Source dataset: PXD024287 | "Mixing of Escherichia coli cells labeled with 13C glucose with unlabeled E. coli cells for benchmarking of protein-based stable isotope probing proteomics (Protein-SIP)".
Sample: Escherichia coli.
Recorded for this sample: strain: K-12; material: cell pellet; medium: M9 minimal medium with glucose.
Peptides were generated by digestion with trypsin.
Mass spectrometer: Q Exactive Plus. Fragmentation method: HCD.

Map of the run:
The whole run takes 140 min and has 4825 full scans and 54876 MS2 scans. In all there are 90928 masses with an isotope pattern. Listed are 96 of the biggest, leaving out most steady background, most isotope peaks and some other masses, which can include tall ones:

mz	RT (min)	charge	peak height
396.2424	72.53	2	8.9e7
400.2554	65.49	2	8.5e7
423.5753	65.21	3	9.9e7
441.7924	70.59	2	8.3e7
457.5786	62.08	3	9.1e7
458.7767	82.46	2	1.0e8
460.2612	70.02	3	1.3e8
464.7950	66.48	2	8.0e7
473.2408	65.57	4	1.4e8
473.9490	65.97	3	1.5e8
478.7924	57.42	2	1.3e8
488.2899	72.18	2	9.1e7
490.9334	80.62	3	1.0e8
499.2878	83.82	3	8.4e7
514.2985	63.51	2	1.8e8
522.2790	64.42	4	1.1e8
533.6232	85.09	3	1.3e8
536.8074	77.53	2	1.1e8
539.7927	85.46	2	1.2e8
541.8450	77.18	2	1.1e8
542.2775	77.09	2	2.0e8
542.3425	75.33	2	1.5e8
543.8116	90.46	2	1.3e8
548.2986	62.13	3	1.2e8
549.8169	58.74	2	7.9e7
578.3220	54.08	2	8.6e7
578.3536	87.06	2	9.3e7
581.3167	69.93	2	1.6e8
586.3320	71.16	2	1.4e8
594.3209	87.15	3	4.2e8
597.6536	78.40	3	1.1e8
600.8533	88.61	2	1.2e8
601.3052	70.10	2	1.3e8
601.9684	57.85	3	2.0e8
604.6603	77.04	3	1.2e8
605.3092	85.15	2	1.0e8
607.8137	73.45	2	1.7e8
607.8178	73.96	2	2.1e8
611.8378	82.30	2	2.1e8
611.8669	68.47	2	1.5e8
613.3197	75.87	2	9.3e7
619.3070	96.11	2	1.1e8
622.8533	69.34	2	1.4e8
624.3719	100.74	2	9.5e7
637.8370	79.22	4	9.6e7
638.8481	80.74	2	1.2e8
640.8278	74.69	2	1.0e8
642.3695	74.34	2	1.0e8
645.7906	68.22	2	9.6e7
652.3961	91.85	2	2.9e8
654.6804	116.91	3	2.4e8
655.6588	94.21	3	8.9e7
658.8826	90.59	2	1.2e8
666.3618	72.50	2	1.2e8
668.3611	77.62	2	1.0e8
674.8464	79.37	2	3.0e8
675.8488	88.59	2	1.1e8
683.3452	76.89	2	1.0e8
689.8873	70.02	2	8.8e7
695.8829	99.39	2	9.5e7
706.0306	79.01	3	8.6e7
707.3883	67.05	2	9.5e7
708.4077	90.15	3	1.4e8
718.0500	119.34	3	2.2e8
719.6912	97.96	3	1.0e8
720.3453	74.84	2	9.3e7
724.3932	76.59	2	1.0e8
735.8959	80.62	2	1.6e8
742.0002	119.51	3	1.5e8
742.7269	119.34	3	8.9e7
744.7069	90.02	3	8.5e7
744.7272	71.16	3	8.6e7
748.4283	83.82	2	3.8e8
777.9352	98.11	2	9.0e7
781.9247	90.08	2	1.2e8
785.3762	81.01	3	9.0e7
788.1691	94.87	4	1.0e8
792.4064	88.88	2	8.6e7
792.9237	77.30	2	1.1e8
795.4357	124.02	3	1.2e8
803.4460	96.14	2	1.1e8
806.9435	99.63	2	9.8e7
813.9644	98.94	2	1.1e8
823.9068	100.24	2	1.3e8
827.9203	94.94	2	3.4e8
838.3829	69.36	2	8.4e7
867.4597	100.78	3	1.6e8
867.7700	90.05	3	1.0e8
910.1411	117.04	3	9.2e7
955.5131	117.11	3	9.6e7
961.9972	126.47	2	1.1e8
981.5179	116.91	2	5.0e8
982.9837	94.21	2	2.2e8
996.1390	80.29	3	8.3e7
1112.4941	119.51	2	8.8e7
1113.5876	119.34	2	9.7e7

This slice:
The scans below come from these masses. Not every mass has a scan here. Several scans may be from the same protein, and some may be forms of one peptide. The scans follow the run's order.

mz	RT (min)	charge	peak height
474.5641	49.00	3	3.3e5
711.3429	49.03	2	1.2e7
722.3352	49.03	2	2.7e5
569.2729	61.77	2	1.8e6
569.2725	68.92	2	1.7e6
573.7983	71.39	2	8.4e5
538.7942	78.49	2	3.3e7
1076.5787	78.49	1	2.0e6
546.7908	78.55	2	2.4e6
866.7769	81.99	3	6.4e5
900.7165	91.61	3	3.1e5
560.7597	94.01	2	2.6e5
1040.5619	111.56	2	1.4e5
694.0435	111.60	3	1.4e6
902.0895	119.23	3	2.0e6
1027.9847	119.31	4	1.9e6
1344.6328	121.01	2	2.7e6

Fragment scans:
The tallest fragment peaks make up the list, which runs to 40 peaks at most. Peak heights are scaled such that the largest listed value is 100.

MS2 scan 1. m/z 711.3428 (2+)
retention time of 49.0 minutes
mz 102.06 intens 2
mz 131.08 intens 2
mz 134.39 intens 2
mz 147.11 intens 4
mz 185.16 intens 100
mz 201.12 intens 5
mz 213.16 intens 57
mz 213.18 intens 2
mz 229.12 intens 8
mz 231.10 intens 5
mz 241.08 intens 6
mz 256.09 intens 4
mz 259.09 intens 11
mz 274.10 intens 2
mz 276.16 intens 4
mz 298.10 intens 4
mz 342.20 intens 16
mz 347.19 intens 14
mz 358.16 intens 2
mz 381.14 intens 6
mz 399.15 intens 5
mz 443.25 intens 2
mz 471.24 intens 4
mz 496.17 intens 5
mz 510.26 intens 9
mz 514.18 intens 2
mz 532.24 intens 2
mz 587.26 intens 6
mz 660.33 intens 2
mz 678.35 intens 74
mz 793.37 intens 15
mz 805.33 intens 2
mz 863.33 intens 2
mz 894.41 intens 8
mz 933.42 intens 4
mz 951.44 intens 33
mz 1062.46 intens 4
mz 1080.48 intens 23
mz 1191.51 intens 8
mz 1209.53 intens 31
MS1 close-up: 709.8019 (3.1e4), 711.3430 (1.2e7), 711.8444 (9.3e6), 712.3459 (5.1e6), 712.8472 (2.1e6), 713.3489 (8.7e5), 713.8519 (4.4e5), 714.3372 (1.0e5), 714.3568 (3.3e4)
Best candidate: LVEEGTDPAYAEK
Match probability: 99%
Source protein: Ketol-acid reductoisomerase (NADP(+)) (ilvC, P05793)
Labelled peaks:
mz 102.06 intens 2 [imm. E]
mz 131.08 intens 2 [n/a]
mz 134.39 intens 2 [n/a]
mz 147.11 intens 4 [y1]
mz 185.16 intens 100 [a2]
mz 201.12 intens 5 [internal VE-CO]
mz 213.16 intens 57 [b2]
mz 213.18 intens 2 [n/a]
mz 229.12 intens 8 [internal VE]
mz 231.10 intens 5 [internal EE-CO]
mz 241.08 intens 6 [internal EE-H2O]
mz 256.09 intens 4 [internal GTD-H2O]
mz 259.09 intens 11 [internal EE]
mz 274.10 intens 2 [internal GTD]
mz 276.16 intens 4 [y2]
mz 298.10 intens 4 [n/a]
mz 342.20 intens 16 [b3]
mz 347.19 intens 14 [y3]
mz 358.16 intens 2 [internal VEE]
mz 381.14 intens 6 [n/a]
mz 399.15 intens 5 [n/a]
mz 443.25 intens 2 [a4]
mz 471.24 intens 4 [b4]
mz 496.17 intens 5 [n/a]
mz 510.26 intens 9 [y4]
mz 514.18 intens 2 [n/a]
mz 532.24 intens 2 [internal PAYAE]
mz 587.26 intens 6 [n/a]
mz 660.33 intens 2 [y6-H2O]
mz 678.35 intens 74 [y6]
mz 793.37 intens 15 [y7]
mz 805.33 intens 2 [n/a]
mz 863.33 intens 2 [n/a]
mz 894.41 intens 8 [n/a]
mz 933.42 intens 4 [n/a]
mz 951.44 intens 33 [y9]
mz 1062.46 intens 4 [n/a]
mz 1080.48 intens 23 [y10]
mz 1191.51 intens 8 [y11-H2O]
mz 1209.53 intens 31 [y11]

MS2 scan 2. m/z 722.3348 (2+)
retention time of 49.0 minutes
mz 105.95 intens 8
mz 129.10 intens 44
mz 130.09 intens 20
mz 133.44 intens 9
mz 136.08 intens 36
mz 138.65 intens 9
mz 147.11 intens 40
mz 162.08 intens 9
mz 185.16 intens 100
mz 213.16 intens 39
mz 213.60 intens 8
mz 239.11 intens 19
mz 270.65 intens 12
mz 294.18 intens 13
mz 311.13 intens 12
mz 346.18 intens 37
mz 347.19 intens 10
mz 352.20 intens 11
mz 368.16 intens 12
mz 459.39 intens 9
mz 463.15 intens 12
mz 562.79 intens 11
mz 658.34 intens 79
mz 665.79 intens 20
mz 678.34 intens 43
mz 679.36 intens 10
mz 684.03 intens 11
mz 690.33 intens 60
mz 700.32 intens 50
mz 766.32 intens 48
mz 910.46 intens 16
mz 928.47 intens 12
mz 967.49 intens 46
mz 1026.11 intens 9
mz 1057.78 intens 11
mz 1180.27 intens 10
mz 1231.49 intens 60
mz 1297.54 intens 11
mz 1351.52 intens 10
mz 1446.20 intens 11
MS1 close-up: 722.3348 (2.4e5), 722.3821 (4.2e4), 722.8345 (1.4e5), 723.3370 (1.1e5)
Best candidate: LVEEGTDPAYAEK with a sodium ion in place of a proton (+21.982 Da) (unlocalised)
Match probability: 40%
Source protein: Ketol-acid reductoisomerase (NADP(+)) (ilvC, P05793), if the peptide is right
Labelled peaks:
mz 105.95 intens 8 [n/a]
mz 129.10 intens 44 [y1-H2O]
mz 130.09 intens 20 [y1-NH3]
mz 133.44 intens 9 [n/a]
mz 136.08 intens 36 [imm. Y]
mz 138.65 intens 9 [n/a]
mz 147.11 intens 40 [y1]
mz 162.08 intens 9 [n/a]
mz 185.16 intens 100 [a2]
mz 213.16 intens 39 [b2]
mz 213.60 intens 8 [n/a]
mz 239.11 intens 19 [n/a]
mz 270.65 intens 12 [n/a]
mz 294.18 intens 13 [n/a]
mz 311.13 intens 12 [n/a]
mz 346.18 intens 37 [b3-H2O]
mz 347.19 intens 10 [y3]
mz 352.20 intens 11 [n/a]
mz 368.16 intens 12 [n/a]
mz 459.39 intens 9 [n/a]
mz 463.15 intens 12 [n/a]
mz 562.79 intens 11 [n/a]
mz 658.34 intens 79 [n/a]
mz 665.79 intens 20 [y12++]
mz 678.34 intens 43 [y6]
mz 679.36 intens 10 [n/a]
mz 684.03 intens 11 [n/a]
mz 690.33 intens 60 [n/a]
mz 700.32 intens 50 [n/a]
mz 766.32 intens 48 [b7]
mz 910.46 intens 16 [n/a]
mz 928.47 intens 12 [n/a]
mz 967.49 intens 46 [n/a]
mz 1026.11 intens 9 [n/a]
mz 1057.78 intens 11 [n/a]
mz 1180.27 intens 10 [n/a]
mz 1231.49 intens 60 [y11]
mz 1297.54 intens 11 [b12]
mz 1351.52 intens 10 [n/a]
mz 1446.20 intens 11 [n/a]

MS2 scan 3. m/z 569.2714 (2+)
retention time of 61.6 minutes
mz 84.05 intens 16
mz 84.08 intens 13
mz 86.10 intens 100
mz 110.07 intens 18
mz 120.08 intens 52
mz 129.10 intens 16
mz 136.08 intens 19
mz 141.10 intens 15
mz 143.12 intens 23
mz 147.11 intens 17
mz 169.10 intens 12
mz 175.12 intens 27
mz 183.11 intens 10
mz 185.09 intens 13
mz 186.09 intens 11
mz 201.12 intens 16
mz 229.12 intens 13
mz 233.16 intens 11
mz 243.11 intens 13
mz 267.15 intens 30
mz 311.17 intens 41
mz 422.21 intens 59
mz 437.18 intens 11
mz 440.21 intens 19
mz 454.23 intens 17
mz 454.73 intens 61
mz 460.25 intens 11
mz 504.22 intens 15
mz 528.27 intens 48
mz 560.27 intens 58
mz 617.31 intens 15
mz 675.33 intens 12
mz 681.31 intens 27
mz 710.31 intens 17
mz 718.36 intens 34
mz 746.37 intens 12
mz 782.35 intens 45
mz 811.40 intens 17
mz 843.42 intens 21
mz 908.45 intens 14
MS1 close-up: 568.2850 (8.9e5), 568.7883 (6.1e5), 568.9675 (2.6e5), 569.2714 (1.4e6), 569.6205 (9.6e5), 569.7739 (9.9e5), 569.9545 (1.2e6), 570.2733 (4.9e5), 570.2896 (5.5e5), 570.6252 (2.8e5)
Best candidate: QGGITLMM(ox)DR
Match probability: 95%
Source protein: Ketol-acid reductoisomerase (NADP(+)) (ilvC, P05793)
Labelled peaks:
mz 84.05 intens 16 [imm. Q-NH3]
mz 84.08 intens 13 [n/a]
mz 86.10 intens 100 [imm. L/I]
mz 110.07 intens 18 [n/a]
mz 120.08 intens 52 [n/a]
mz 129.10 intens 16 [n/a]
mz 136.08 intens 19 [n/a]
mz 141.10 intens 15 [n/a]
mz 143.12 intens 23 [n/a]
mz 147.11 intens 17 [n/a]
mz 169.10 intens 12 [n/a]
mz 175.12 intens 27 [y1]
mz 183.11 intens 10 [n/a]
mz 185.09 intens 13 [n/a]
mz 186.09 intens 11 [b2]
mz 201.12 intens 16 [n/a]
mz 229.12 intens 13 [n/a]
mz 233.16 intens 11 [n/a]
mz 243.11 intens 13 [b3]
mz 267.15 intens 30 [n/a]
mz 311.17 intens 41 [n/a]
mz 422.21 intens 59 [n/a]
mz 437.18 intens 11 [y3]
mz 440.21 intens 19 [b5-NH3]
mz 454.23 intens 17 [n/a]
mz 454.73 intens 61 [n/a]
mz 460.25 intens 11 [n/a]
mz 504.22 intens 15 [n/a]
mz 528.27 intens 48 [n/a]
mz 560.27 intens 58 [prec-H2O++]
mz 617.31 intens 15 [y5-CH4SO]
mz 675.33 intens 12 [n/a]
mz 681.31 intens 27 [y5]
mz 710.31 intens 17 [n/a]
mz 718.36 intens 34 [y6-CH4SO]
mz 746.37 intens 12 [n/a]
mz 782.35 intens 45 [y6]
mz 811.40 intens 17 [n/a]
mz 843.42 intens 21 [n/a]
mz 908.45 intens 14 [n/a]

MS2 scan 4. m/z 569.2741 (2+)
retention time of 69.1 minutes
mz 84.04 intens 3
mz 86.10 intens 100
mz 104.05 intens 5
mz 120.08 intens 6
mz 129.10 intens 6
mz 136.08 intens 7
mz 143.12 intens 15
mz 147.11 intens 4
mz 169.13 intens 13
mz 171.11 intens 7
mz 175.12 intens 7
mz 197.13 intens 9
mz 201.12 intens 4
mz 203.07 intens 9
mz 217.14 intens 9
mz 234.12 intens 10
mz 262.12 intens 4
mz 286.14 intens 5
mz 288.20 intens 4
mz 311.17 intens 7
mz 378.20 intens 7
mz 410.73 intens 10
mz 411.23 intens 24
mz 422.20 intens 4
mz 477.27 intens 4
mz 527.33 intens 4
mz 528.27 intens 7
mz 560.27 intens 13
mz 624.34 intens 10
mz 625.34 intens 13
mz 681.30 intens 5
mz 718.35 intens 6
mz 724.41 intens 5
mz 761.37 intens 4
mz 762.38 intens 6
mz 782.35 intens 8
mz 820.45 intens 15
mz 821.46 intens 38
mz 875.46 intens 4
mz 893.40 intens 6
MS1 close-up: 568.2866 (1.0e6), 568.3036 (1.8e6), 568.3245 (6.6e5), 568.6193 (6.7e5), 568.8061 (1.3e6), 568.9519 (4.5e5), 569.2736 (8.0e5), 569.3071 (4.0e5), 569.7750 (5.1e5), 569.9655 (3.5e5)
Best candidate: QGGITLM(ox)MDR
Match probability: 45%
Next best: QGGITLMM(ox)DR - 40%
The doubt is over which residue is modified.
Source protein: Ketol-acid reductoisomerase (NADP(+)) (ilvC, P05793)
Labelled peaks (top candidate):
mz 84.04 intens 3 [imm. Q-NH3]
mz 86.10 intens 100 [imm. L/I]
mz 104.05 intens 5 [imm. M]
mz 120.08 intens 6 [n/a]
mz 129.10 intens 6 [n/a]
mz 136.08 intens 7 [n/a]
mz 143.12 intens 15 [n/a]
mz 147.11 intens 4 [n/a]
mz 169.13 intens 13 [n/a]
mz 171.11 intens 7 [n/a]
mz 175.12 intens 7 [y1]
mz 197.13 intens 9 [n/a]
mz 201.12 intens 4 [n/a]
mz 203.07 intens 9 [n/a]
mz 217.14 intens 9 [n/a]
mz 234.12 intens 10 [n/a]
mz 262.12 intens 4 [n/a]
mz 286.14 intens 5 [n/a]
mz 288.20 intens 4 [n/a]
mz 311.17 intens 7 [n/a]
mz 378.20 intens 7 [n/a]
mz 410.73 intens 10 [n/a]
mz 411.23 intens 24 [n/a]
mz 422.20 intens 4 [n/a]
mz 477.27 intens 4 [n/a]
mz 527.33 intens 4 [n/a]
mz 528.27 intens 7 [n/a]
mz 560.27 intens 13 [prec-H2O++]
mz 624.34 intens 10 [n/a]
mz 625.34 intens 13 [n/a]
mz 681.30 intens 5 [y5]
mz 718.35 intens 6 [y6-CH4SO]
mz 724.41 intens 5 [n/a]
mz 761.37 intens 4 [n/a]
mz 762.38 intens 6 [n/a]
mz 782.35 intens 8 [y6]
mz 820.45 intens 15 [n/a]
mz 821.46 intens 38 [n/a]
mz 875.46 intens 4 [n/a]
mz 893.40 intens 6 [n/a]
Likely also present: SDIPVFVGSSK, 2+, precursor 568.30. Ions: y1 147.11, b2 203.07, y4 378.20, y5 477.27, y6 624.34, y8 820.45

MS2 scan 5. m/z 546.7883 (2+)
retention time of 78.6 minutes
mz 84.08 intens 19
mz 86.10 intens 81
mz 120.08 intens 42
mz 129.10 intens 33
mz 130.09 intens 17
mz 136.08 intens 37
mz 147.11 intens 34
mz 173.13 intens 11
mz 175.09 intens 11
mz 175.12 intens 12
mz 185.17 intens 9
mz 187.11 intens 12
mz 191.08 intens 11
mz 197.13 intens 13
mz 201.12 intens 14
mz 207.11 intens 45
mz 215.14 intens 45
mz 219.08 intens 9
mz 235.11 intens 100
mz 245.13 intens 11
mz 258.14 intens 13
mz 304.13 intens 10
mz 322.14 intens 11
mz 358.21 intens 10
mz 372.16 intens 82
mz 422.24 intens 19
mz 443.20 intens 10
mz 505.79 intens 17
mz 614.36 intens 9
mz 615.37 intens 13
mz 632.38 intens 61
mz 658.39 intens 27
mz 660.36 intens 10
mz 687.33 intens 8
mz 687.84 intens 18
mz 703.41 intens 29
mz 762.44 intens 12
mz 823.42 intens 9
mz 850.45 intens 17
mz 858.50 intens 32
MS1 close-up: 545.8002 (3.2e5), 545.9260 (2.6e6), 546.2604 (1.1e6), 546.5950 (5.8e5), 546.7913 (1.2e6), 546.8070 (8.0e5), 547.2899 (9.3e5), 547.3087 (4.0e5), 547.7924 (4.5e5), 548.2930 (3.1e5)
Best candidate: EIM(ox)APLFQK
Match probability: 90%
Source protein: Ketol-acid reductoisomerase (NADP(+)) (ilvC, P05793)
Labelled peaks:
mz 84.08 intens 19 [imm. K-NH3]
mz 86.10 intens 81 [imm. L/I]
mz 120.08 intens 42 [imm. F]
mz 129.10 intens 33 [y1-H2O]
mz 130.09 intens 17 [y1-NH3]
mz 136.08 intens 37 [n/a]
mz 147.11 intens 34 [y1]
mz 173.13 intens 11 [n/a]
mz 175.09 intens 11 [n/a]
mz 175.12 intens 12 [n/a]
mz 185.17 intens 9 [n/a]
mz 187.11 intens 12 [n/a]
mz 191.08 intens 11 [internal M(ox)A-CO]
mz 197.13 intens 13 [n/a]
mz 201.12 intens 14 [n/a]
mz 207.11 intens 45 [n/a]
mz 215.14 intens 45 [a2]
mz 219.08 intens 9 [internal M(ox)A]
mz 235.11 intens 100 [n/a]
mz 245.13 intens 11 [n/a]
mz 258.14 intens 13 [y2-NH3]
mz 304.13 intens 10 [n/a]
mz 322.14 intens 11 [n/a]
mz 358.21 intens 10 [internal PLF]
mz 372.16 intens 82 [b3-H2O]
mz 422.24 intens 19 [y3]
mz 443.20 intens 10 [b4-H2O]
mz 505.79 intens 17 [n/a]
mz 614.36 intens 9 [n/a]
mz 615.37 intens 13 [n/a]
mz 632.38 intens 61 [y5]
mz 658.39 intens 27 [n/a]
mz 660.36 intens 10 [n/a]
mz 687.33 intens 8 [n/a]
mz 687.84 intens 18 [n/a]
mz 703.41 intens 29 [y6]
mz 762.44 intens 12 [n/a]
mz 823.42 intens 9 [n/a]
mz 850.45 intens 17 [y7]
mz 858.50 intens 32 [n/a]

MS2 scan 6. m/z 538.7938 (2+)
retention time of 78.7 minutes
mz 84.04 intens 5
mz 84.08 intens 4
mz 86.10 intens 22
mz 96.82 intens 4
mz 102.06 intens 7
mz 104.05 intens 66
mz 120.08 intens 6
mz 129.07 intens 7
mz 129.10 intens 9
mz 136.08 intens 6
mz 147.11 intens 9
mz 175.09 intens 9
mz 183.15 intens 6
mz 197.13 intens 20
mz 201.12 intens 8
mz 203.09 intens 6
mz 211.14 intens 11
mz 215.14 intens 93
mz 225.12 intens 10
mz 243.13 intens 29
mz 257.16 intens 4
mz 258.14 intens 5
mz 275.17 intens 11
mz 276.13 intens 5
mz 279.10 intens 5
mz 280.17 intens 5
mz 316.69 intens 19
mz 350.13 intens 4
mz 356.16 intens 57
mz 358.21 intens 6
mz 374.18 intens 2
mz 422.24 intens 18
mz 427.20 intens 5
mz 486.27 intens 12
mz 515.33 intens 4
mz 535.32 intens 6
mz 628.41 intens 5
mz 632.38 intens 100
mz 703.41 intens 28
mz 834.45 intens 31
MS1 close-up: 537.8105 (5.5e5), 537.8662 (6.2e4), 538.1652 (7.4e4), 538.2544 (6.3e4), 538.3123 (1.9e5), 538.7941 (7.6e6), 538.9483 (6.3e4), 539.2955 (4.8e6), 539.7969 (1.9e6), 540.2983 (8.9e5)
Compared with scan 5, this peptide measures about 15.99 Da lighter. Shared peaks include that scan's y1, y3, y5 and y6. Shifted by that mass: that scan's y7 to 834.45.
Best candidate: EIMAPLFQK
Match probability: 99%
Source protein: Ketol-acid reductoisomerase (NADP(+)) (ilvC, P05793)
Labelled peaks:
mz 84.04 intens 5 [imm. E-H2O]
mz 84.08 intens 4 [imm. K-NH3]
mz 86.10 intens 22 [imm. L/I]
mz 96.82 intens 4 [n/a]
mz 102.06 intens 7 [a1]
mz 104.05 intens 66 [imm. M]
mz 120.08 intens 6 [imm. F]
mz 129.07 intens 7 [n/a]
mz 129.10 intens 9 [y1-H2O]
mz 136.08 intens 6 [n/a]
mz 147.11 intens 9 [y1]
mz 175.09 intens 9 [internal MA-CO]
mz 183.15 intens 6 [internal PL-CO]
mz 197.13 intens 20 [n/a]
mz 201.12 intens 8 [n/a]
mz 203.09 intens 6 [internal MA]
mz 211.14 intens 11 [internal PL]
mz 215.14 intens 93 [a2]
mz 225.12 intens 10 [b2-H2O]
mz 243.13 intens 29 [b2]
mz 257.16 intens 4 [y2-H2O]
mz 258.14 intens 5 [y2-NH3]
mz 275.17 intens 11 [y2]
mz 276.13 intens 5 [internal FQ]
mz 279.10 intens 5 [n/a]
mz 280.17 intens 5 [n/a]
mz 316.69 intens 19 [y5++]
mz 350.13 intens 4 [n/a]
mz 356.16 intens 57 [b3-H2O]
mz 358.21 intens 6 [internal PLF]
mz 374.18 intens 2 [b3]
mz 422.24 intens 18 [y3]
mz 427.20 intens 5 [b4-H2O]
mz 486.27 intens 12 [internal PLFQ]
mz 515.33 intens 4 [n/a]
mz 535.32 intens 6 [y4]
mz 628.41 intens 5 [n/a]
mz 632.38 intens 100 [y5]
mz 703.41 intens 28 [y6]
mz 834.45 intens 31 [y7]

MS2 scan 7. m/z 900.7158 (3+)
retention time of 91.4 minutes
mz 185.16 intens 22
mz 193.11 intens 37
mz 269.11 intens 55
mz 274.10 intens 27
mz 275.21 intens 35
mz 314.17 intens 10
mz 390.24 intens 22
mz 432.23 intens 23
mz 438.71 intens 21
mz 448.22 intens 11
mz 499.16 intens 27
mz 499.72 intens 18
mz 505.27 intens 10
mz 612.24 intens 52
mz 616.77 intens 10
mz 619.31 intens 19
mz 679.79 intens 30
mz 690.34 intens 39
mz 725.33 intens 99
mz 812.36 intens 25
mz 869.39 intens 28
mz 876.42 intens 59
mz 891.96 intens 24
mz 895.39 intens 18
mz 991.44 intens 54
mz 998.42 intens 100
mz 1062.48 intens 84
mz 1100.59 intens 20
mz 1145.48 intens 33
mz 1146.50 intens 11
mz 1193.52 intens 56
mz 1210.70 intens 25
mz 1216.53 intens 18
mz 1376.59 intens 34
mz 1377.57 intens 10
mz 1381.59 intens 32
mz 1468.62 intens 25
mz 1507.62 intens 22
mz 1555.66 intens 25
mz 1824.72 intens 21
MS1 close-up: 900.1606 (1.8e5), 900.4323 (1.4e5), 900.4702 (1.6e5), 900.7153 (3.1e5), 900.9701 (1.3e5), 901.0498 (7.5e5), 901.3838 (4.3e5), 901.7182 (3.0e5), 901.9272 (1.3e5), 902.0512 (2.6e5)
Best candidate: HMDDIISGEFSSGMMADWANDDKK
Match probability: 99%
Source protein: Ketol-acid reductoisomerase (NADP(+)) (ilvC, P05793)
Labelled peaks:
mz 185.16 intens 22 [n/a]
mz 193.11 intens 37 [n/a]
mz 269.11 intens 55 [b2]
mz 274.10 intens 27 [internal SGE]
mz 275.21 intens 35 [y2]
mz 314.17 intens 10 [n/a]
mz 390.24 intens 22 [y3]
mz 432.23 intens 23 [n/a]
mz 438.71 intens 21 [y7++]
mz 448.22 intens 11 [n/a]
mz 499.16 intens 27 [b4]
mz 499.72 intens 18 [b9++]
mz 505.27 intens 10 [y4]
mz 612.24 intens 52 [b5]
mz 616.77 intens 10 [b11++]
mz 619.31 intens 19 [y5]
mz 679.79 intens 30 [b13-H2O++]
mz 690.34 intens 39 [y6]
mz 725.33 intens 99 [b6]
mz 812.36 intens 25 [b7]
mz 869.39 intens 28 [b8]
mz 876.42 intens 59 [y7]
mz 891.96 intens 24 [n/a]
mz 895.39 intens 18 [n/a]
mz 991.44 intens 54 [y8]
mz 998.42 intens 100 [b9]
mz 1062.48 intens 84 [y9]
mz 1100.59 intens 20 [n/a]
mz 1145.48 intens 33 [n/a]
mz 1146.50 intens 11 [n/a]
mz 1193.52 intens 56 [y10]
mz 1210.70 intens 25 [n/a]
mz 1216.53 intens 18 [y22++]
mz 1376.59 intens 34 [b13]
mz 1377.57 intens 10 [n/a]
mz 1381.59 intens 32 [y12]
mz 1468.62 intens 25 [y13]
mz 1507.62 intens 22 [b14]
mz 1555.66 intens 25 [y14]
mz 1824.72 intens 21 [b17]

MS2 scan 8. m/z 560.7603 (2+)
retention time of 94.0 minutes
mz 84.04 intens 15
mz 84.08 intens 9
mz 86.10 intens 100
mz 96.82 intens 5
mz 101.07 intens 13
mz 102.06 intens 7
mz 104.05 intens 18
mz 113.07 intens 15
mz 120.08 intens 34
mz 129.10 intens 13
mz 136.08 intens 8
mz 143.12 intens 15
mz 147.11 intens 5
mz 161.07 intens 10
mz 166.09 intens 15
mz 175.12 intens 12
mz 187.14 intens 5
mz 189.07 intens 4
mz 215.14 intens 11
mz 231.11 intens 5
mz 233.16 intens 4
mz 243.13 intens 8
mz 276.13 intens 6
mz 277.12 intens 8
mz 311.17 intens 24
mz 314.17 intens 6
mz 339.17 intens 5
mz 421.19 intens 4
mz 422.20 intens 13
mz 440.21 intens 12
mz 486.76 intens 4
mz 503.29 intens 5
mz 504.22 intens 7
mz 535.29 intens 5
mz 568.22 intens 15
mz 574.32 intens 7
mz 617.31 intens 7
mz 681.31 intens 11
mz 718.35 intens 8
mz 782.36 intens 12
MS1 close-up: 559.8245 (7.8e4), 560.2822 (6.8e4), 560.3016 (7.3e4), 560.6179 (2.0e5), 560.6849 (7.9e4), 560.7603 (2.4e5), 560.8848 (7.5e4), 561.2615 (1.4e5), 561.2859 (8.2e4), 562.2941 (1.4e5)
Compared with scan 3, the neutral mass is about 17.02 Da lighter. Recurring here: scan 3's y1, y5 and y6.
Best candidate: (pyro)-QGGITLM(ox)MDR
Match probability: 70%
Next best: (pyro)-QGGITLMM(ox)DR - 25%
The doubt is over which residue is modified.
Source protein: Ketol-acid reductoisomerase (NADP(+)) (ilvC, P05793)
Labelled peaks (top candidate):
mz 84.04 intens 15 [a1]
mz 84.08 intens 9 [n/a]
mz 86.10 intens 100 [imm. L/I]
mz 96.82 intens 5 [n/a]
mz 101.07 intens 13 [imm. Q]
mz 102.06 intens 7 [n/a]
mz 104.05 intens 18 [imm. M]
mz 113.07 intens 15 [n/a]
mz 120.08 intens 34 [n/a]
mz 129.10 intens 13 [n/a]
mz 136.08 intens 8 [n/a]
mz 143.12 intens 15 [n/a]
mz 147.11 intens 5 [n/a]
mz 161.07 intens 10 [n/a]
mz 166.09 intens 15 [n/a]
mz 175.12 intens 12 [y1]
mz 187.14 intens 5 [internal IT-CO]
mz 189.07 intens 4 [n/a]
mz 215.14 intens 11 [internal IT]
mz 231.11 intens 5 [n/a]
mz 233.16 intens 4 [n/a]
mz 243.13 intens 8 [n/a]
mz 276.13 intens 6 [n/a]
mz 277.12 intens 8 [n/a]
mz 311.17 intens 24 [a4]
mz 314.17 intens 6 [n/a]
mz 339.17 intens 5 [b4]
mz 421.19 intens 4 [y3]
mz 422.20 intens 13 [b5-H2O]
mz 440.21 intens 12 [b5]
mz 486.76 intens 4 [n/a]
mz 503.29 intens 5 [n/a]
mz 504.22 intens 7 [y4-CH4SO]
mz 535.29 intens 5 [b6-H2O]
mz 568.22 intens 15 [y4]
mz 574.32 intens 7 [n/a]
mz 617.31 intens 7 [y5-CH4SO]
mz 681.31 intens 11 [y5]
mz 718.35 intens 8 [n/a]
mz 782.36 intens 12 [y6]

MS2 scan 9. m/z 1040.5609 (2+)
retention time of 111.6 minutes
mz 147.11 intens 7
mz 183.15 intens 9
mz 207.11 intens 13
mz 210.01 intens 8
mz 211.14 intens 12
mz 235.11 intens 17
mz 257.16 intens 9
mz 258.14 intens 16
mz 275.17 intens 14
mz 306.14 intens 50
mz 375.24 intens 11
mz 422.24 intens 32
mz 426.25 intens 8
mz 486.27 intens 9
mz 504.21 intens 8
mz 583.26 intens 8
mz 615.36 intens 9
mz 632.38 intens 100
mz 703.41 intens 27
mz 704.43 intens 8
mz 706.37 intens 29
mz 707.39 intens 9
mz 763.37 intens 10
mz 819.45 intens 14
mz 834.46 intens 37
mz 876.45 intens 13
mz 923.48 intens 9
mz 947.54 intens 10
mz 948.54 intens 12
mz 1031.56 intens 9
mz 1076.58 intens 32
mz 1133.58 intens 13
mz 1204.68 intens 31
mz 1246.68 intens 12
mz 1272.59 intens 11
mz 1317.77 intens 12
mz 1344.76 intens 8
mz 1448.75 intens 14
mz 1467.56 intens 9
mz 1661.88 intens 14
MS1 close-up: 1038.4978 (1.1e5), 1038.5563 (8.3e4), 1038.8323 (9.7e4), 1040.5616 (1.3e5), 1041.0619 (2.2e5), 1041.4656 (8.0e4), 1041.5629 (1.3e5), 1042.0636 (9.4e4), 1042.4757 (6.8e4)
Relative to scan 6, the neutral mass is about 1003.53 Da heavier. The peaks in common include scan 6's y1, y2, y3, y5, y6 and y7. Moved by the same mass: that scan's b2 to 1246.68 (b11 here).
Best candidate: AYALSEQLKEIMAPLFQK
Match probability: 99%
Source protein: Ketol-acid reductoisomerase (NADP(+)) (ilvC, P05793)
Labelled peaks:
mz 147.11 intens 7 [y1]
mz 183.15 intens 9 [internal PL-CO]
mz 207.11 intens 13 [a2]
mz 210.01 intens 8 [n/a]
mz 211.14 intens 12 [internal PL]
mz 235.11 intens 17 [b2]
mz 257.16 intens 9 [y2-H2O]
mz 258.14 intens 16 [y2-NH3]
mz 275.17 intens 14 [y2]
mz 306.14 intens 50 [b3]
mz 375.24 intens 11 [n/a]
mz 422.24 intens 32 [y3]
mz 426.25 intens 8 [n/a]
mz 486.27 intens 9 [internal PLFQ]
mz 504.21 intens 8 [n/a]
mz 583.26 intens 8 [n/a]
mz 615.36 intens 9 [y5-NH3]
mz 632.38 intens 100 [y5]
mz 703.41 intens 27 [y6]
mz 704.43 intens 8 [n/a]
mz 706.37 intens 29 [n/a]
mz 707.39 intens 9 [n/a]
mz 763.37 intens 10 [b7]
mz 819.45 intens 14 [n/a]
mz 834.46 intens 37 [y7]
mz 876.45 intens 13 [b8]
mz 923.48 intens 9 [n/a]
mz 947.54 intens 10 [y8]
mz 948.54 intens 12 [n/a]
mz 1031.56 intens 9 [prec-H2O++]
mz 1076.58 intens 32 [y9]
mz 1133.58 intens 13 [b10]
mz 1204.68 intens 31 [y10]
mz 1246.68 intens 12 [b11]
mz 1272.59 intens 11 [n/a]
mz 1317.77 intens 12 [y11]
mz 1344.76 intens 8 [n/a]
mz 1448.75 intens 14 [b13]
mz 1467.56 intens 9 [n/a]
mz 1661.88 intens 14 [y14]

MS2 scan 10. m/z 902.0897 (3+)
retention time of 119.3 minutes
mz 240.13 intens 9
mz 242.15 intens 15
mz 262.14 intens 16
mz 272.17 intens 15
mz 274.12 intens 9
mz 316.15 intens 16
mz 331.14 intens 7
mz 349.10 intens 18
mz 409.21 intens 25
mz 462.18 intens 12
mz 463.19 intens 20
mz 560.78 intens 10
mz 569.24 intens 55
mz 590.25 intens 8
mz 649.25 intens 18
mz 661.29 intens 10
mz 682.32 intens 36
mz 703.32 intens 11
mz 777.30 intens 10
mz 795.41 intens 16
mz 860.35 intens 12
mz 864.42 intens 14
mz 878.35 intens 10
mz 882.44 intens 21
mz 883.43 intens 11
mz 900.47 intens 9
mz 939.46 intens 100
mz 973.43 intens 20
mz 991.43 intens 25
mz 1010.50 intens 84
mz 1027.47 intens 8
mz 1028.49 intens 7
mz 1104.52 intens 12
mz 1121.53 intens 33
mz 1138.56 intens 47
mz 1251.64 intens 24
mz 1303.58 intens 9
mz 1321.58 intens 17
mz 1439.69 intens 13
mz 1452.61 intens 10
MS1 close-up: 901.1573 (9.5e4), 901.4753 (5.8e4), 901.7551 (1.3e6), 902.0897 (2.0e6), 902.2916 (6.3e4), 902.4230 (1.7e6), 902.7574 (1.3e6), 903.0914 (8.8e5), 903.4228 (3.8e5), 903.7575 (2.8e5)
Best candidate: SDLM(ox)GEQTILC(cam)GMLQAGSLLC(cam)FDK isolated at M+1
Match probability: 99%
Source protein: Ketol-acid reductoisomerase (NADP(+)) (ilvC, P05793)
Labelled peaks:
mz 240.13 intens 9 [n/a]
mz 242.15 intens 15 [internal LQ]
mz 262.14 intens 16 [y2]
mz 272.17 intens 15 [n/a]
mz 274.12 intens 9 [internal LC(cam)]
mz 316.15 intens 16 [b3]
mz 331.14 intens 7 [internal LC(cam)G]
mz 349.10 intens 18 [internal C(cam)GM]
mz 409.21 intens 25 [y3]
mz 462.18 intens 12 [internal LC(cam)GM]
mz 463.19 intens 20 [b4]
mz 560.78 intens 10 [y10-H2O++]
mz 569.24 intens 55 [y4]
mz 590.25 intens 8 [n/a]
mz 649.25 intens 18 [b6]
mz 661.29 intens 10 [n/a]
mz 682.32 intens 36 [y5]
mz 703.32 intens 11 [n/a]
mz 777.30 intens 10 [b7]
mz 795.41 intens 16 [y6]
mz 860.35 intens 12 [b8-H2O]
mz 864.42 intens 14 [n/a]
mz 878.35 intens 10 [b8]
mz 882.44 intens 21 [y7]
mz 883.43 intens 11 [n/a]
mz 900.47 intens 9 [n/a]
mz 939.46 intens 100 [y8]
mz 973.43 intens 20 [b9-H2O]
mz 991.43 intens 25 [b9]
mz 1010.50 intens 84 [y9]
mz 1027.47 intens 8 [n/a]
mz 1028.49 intens 7 [n/a]
mz 1104.52 intens 12 [b10]
mz 1121.53 intens 33 [y10-NH3]
mz 1138.56 intens 47 [y10]
mz 1251.64 intens 24 [y11]
mz 1303.58 intens 9 [n/a]
mz 1321.58 intens 17 [b12]
mz 1439.69 intens 13 [n/a]
mz 1452.61 intens 10 [b13]

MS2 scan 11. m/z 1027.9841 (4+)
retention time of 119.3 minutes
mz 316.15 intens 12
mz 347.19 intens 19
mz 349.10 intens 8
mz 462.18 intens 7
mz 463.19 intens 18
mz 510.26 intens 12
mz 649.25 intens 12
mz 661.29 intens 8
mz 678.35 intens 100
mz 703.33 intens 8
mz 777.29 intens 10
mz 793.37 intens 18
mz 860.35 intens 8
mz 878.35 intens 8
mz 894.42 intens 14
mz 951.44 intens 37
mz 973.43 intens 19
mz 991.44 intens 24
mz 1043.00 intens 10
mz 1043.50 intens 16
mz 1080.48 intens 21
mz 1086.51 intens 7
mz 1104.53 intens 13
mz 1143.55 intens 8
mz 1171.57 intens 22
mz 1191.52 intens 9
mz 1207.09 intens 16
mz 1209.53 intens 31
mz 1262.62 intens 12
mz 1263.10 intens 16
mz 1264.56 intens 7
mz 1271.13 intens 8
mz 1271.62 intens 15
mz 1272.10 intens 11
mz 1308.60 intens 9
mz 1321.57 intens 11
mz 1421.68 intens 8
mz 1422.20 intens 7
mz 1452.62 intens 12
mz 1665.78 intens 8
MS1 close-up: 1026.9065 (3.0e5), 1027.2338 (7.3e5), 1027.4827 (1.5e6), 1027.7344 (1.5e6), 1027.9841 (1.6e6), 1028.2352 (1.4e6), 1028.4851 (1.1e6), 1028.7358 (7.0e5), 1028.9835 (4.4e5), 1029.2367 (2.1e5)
Best candidate: SDLM(ox)GEQTILC(cam)GMLQAGSLLC(cam)FDKLVEEGTDPAYAEK isolated at M+3
Match probability: 90%
Next best: SDLM(ox)GEQTILC(cam)GMLQ(deam)AGSLLC(cam)FDKLVEEGTDPAYAEK isolated at M+2 - 5%
Deamidation and a 13C precursor both add about 1 Da.
Source protein: Ketol-acid reductoisomerase (NADP(+)) (ilvC, P05793)
Labelled peaks (top candidate):
mz 316.15 intens 12 [b3]
mz 347.19 intens 19 [y3]
mz 349.10 intens 8 [internal C(cam)GM]
mz 462.18 intens 7 [internal LC(cam)GM]
mz 463.19 intens 18 [b4]
mz 510.26 intens 12 [y4]
mz 649.25 intens 12 [b6]
mz 661.29 intens 8 [n/a]
mz 678.35 intens 100 [y6]
mz 703.33 intens 8 [n/a]
mz 777.29 intens 10 [n/a]
mz 793.37 intens 18 [y7]
mz 860.35 intens 8 [b8-H2O]
mz 878.35 intens 8 [b8]
mz 894.42 intens 14 [y8]
mz 951.44 intens 37 [y9]
mz 973.43 intens 19 [b9-H2O]
mz 991.44 intens 24 [b9]
mz 1043.00 intens 10 [y18++]
mz 1043.50 intens 16 [y18++ iso1]
mz 1080.48 intens 21 [y10]
mz 1086.51 intens 7 [b10-H2O]
mz 1104.53 intens 13 [b10]
mz 1143.55 intens 8 [n/a]
mz 1171.57 intens 22 [y21++]
mz 1191.52 intens 9 [y11-H2O]
mz 1207.09 intens 16 [y22++]
mz 1209.53 intens 31 [y11]
mz 1262.62 intens 12 [n/a]
mz 1263.10 intens 16 [n/a]
mz 1264.56 intens 7 [b11]
mz 1271.13 intens 8 [n/a]
mz 1271.62 intens 15 [n/a]
mz 1272.10 intens 11 [n/a]
mz 1308.60 intens 9 [y12]
mz 1321.57 intens 11 [b12]
mz 1421.68 intens 8 [y13]
mz 1422.20 intens 7 [n/a]
mz 1452.62 intens 12 [b13]
mz 1665.78 intens 8 [n/a]

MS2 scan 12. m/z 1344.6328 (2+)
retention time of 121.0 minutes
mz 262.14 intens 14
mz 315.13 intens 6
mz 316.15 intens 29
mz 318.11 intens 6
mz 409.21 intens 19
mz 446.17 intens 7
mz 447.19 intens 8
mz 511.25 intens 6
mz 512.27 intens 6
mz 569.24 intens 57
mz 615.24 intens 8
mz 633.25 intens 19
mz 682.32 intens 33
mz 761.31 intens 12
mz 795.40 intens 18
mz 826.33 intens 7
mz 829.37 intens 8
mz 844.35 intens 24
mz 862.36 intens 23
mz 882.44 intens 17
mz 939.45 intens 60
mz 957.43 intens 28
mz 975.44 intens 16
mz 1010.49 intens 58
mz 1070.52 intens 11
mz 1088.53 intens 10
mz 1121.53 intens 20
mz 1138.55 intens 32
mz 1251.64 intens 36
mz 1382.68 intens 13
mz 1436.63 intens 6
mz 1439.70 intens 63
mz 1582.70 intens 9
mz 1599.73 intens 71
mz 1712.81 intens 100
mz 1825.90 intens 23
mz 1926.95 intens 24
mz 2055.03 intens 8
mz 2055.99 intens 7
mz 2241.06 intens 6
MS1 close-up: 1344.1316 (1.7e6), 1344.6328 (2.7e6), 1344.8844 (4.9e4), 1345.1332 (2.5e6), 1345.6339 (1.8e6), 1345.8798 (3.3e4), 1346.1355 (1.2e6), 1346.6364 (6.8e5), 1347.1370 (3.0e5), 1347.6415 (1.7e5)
Best candidate: SDLMGEQTILC(cam)GMLQAGSLLC(cam)FDK isolated at M+1
Match probability: 99%
Source protein: Ketol-acid reductoisomerase (NADP(+)) (ilvC, P05793)
Labelled peaks:
mz 262.14 intens 14 [y2]
mz 315.13 intens 6 [internal GEQ]
mz 316.15 intens 29 [b3]
mz 318.11 intens 6 [internal MGE]
mz 409.21 intens 19 [y3]
mz 446.17 intens 7 [internal MGEQ]
mz 447.19 intens 8 [b4]
mz 511.25 intens 6 [n/a]
mz 512.27 intens 6 [n/a]
mz 569.24 intens 57 [y4]
mz 615.24 intens 8 [b6-H2O]
mz 633.25 intens 19 [b6]
mz 682.32 intens 33 [y5]
mz 761.31 intens 12 [b7]
mz 795.40 intens 18 [y6]
mz 826.33 intens 7 [n/a]
mz 829.37 intens 8 [n/a]
mz 844.35 intens 24 [b8-H2O]
mz 862.36 intens 23 [b8]
mz 882.44 intens 17 [y7]
mz 939.45 intens 60 [y8]
mz 957.43 intens 28 [b9-H2O]
mz 975.44 intens 16 [b9]
mz 1010.49 intens 58 [y9]
mz 1070.52 intens 11 [b10-H2O]
mz 1088.53 intens 10 [b10]
mz 1121.53 intens 20 [y10-NH3]
mz 1138.55 intens 32 [y10]
mz 1251.64 intens 36 [y11]
mz 1382.68 intens 13 [y12]
mz 1436.63 intens 6 [b13]
mz 1439.70 intens 63 [y13]
mz 1582.70 intens 9 [y14-NH3]
mz 1599.73 intens 71 [y14]
mz 1712.81 intens 100 [y15]
mz 1825.90 intens 23 [y16]
mz 1926.95 intens 24 [y17]
mz 2055.03 intens 8 [n/a]
mz 2055.99 intens 7 [n/a]
mz 2241.06 intens 6 [y20]

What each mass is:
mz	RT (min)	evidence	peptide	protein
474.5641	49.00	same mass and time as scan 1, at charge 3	LVEEGTDPAYAEK	ilvC
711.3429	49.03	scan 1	LVEEGTDPAYAEK	ilvC
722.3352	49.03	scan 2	LVEEGTDPAYAEK with a sodium ion in place of a proton (+21.982 Da) (unlocalised) (only a guess)	ilvC, if the peptide is right
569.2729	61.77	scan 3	QGGITLMM(ox)DR	ilvC
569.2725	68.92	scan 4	QGGITLM(ox)MDR (site uncertain)	ilvC
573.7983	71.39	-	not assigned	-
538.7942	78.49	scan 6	EIMAPLFQK	ilvC
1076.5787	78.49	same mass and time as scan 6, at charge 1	EIMAPLFQK	ilvC
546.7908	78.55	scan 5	EIM(ox)APLFQK	ilvC
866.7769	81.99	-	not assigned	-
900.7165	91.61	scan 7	HMDDIISGEFSSGMMADWANDDKK	ilvC
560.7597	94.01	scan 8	(pyro)-QGGITLM(ox)MDR (site uncertain)	ilvC
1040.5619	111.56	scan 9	AYALSEQLKEIMAPLFQK	ilvC
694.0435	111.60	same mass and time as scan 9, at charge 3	AYALSEQLKEIMAPLFQK	ilvC
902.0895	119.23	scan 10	SDLM(ox)GEQTILC(cam)GMLQAGSLLC(cam)FDK isolated at M+1	ilvC
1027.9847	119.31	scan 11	SDLM(ox)GEQTILC(cam)GMLQAGSLLC(cam)FDKLVEEGTDPAYAEK isolated at M+3	ilvC
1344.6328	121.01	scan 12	SDLMGEQTILC(cam)GMLQAGSLLC(cam)FDK isolated at M+1	ilvC

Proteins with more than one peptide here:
- Scans 1, 3, 4, 5, 6, 7, 8, 9, 10, 11 and 12: 7 peptides of Ketol-acid reductoisomerase (NADP(+)) (ilvC, P05793). These scans cover residues 216-252, 267-276 and 285-326 of its 491 residues. Scan 2 may belong here too.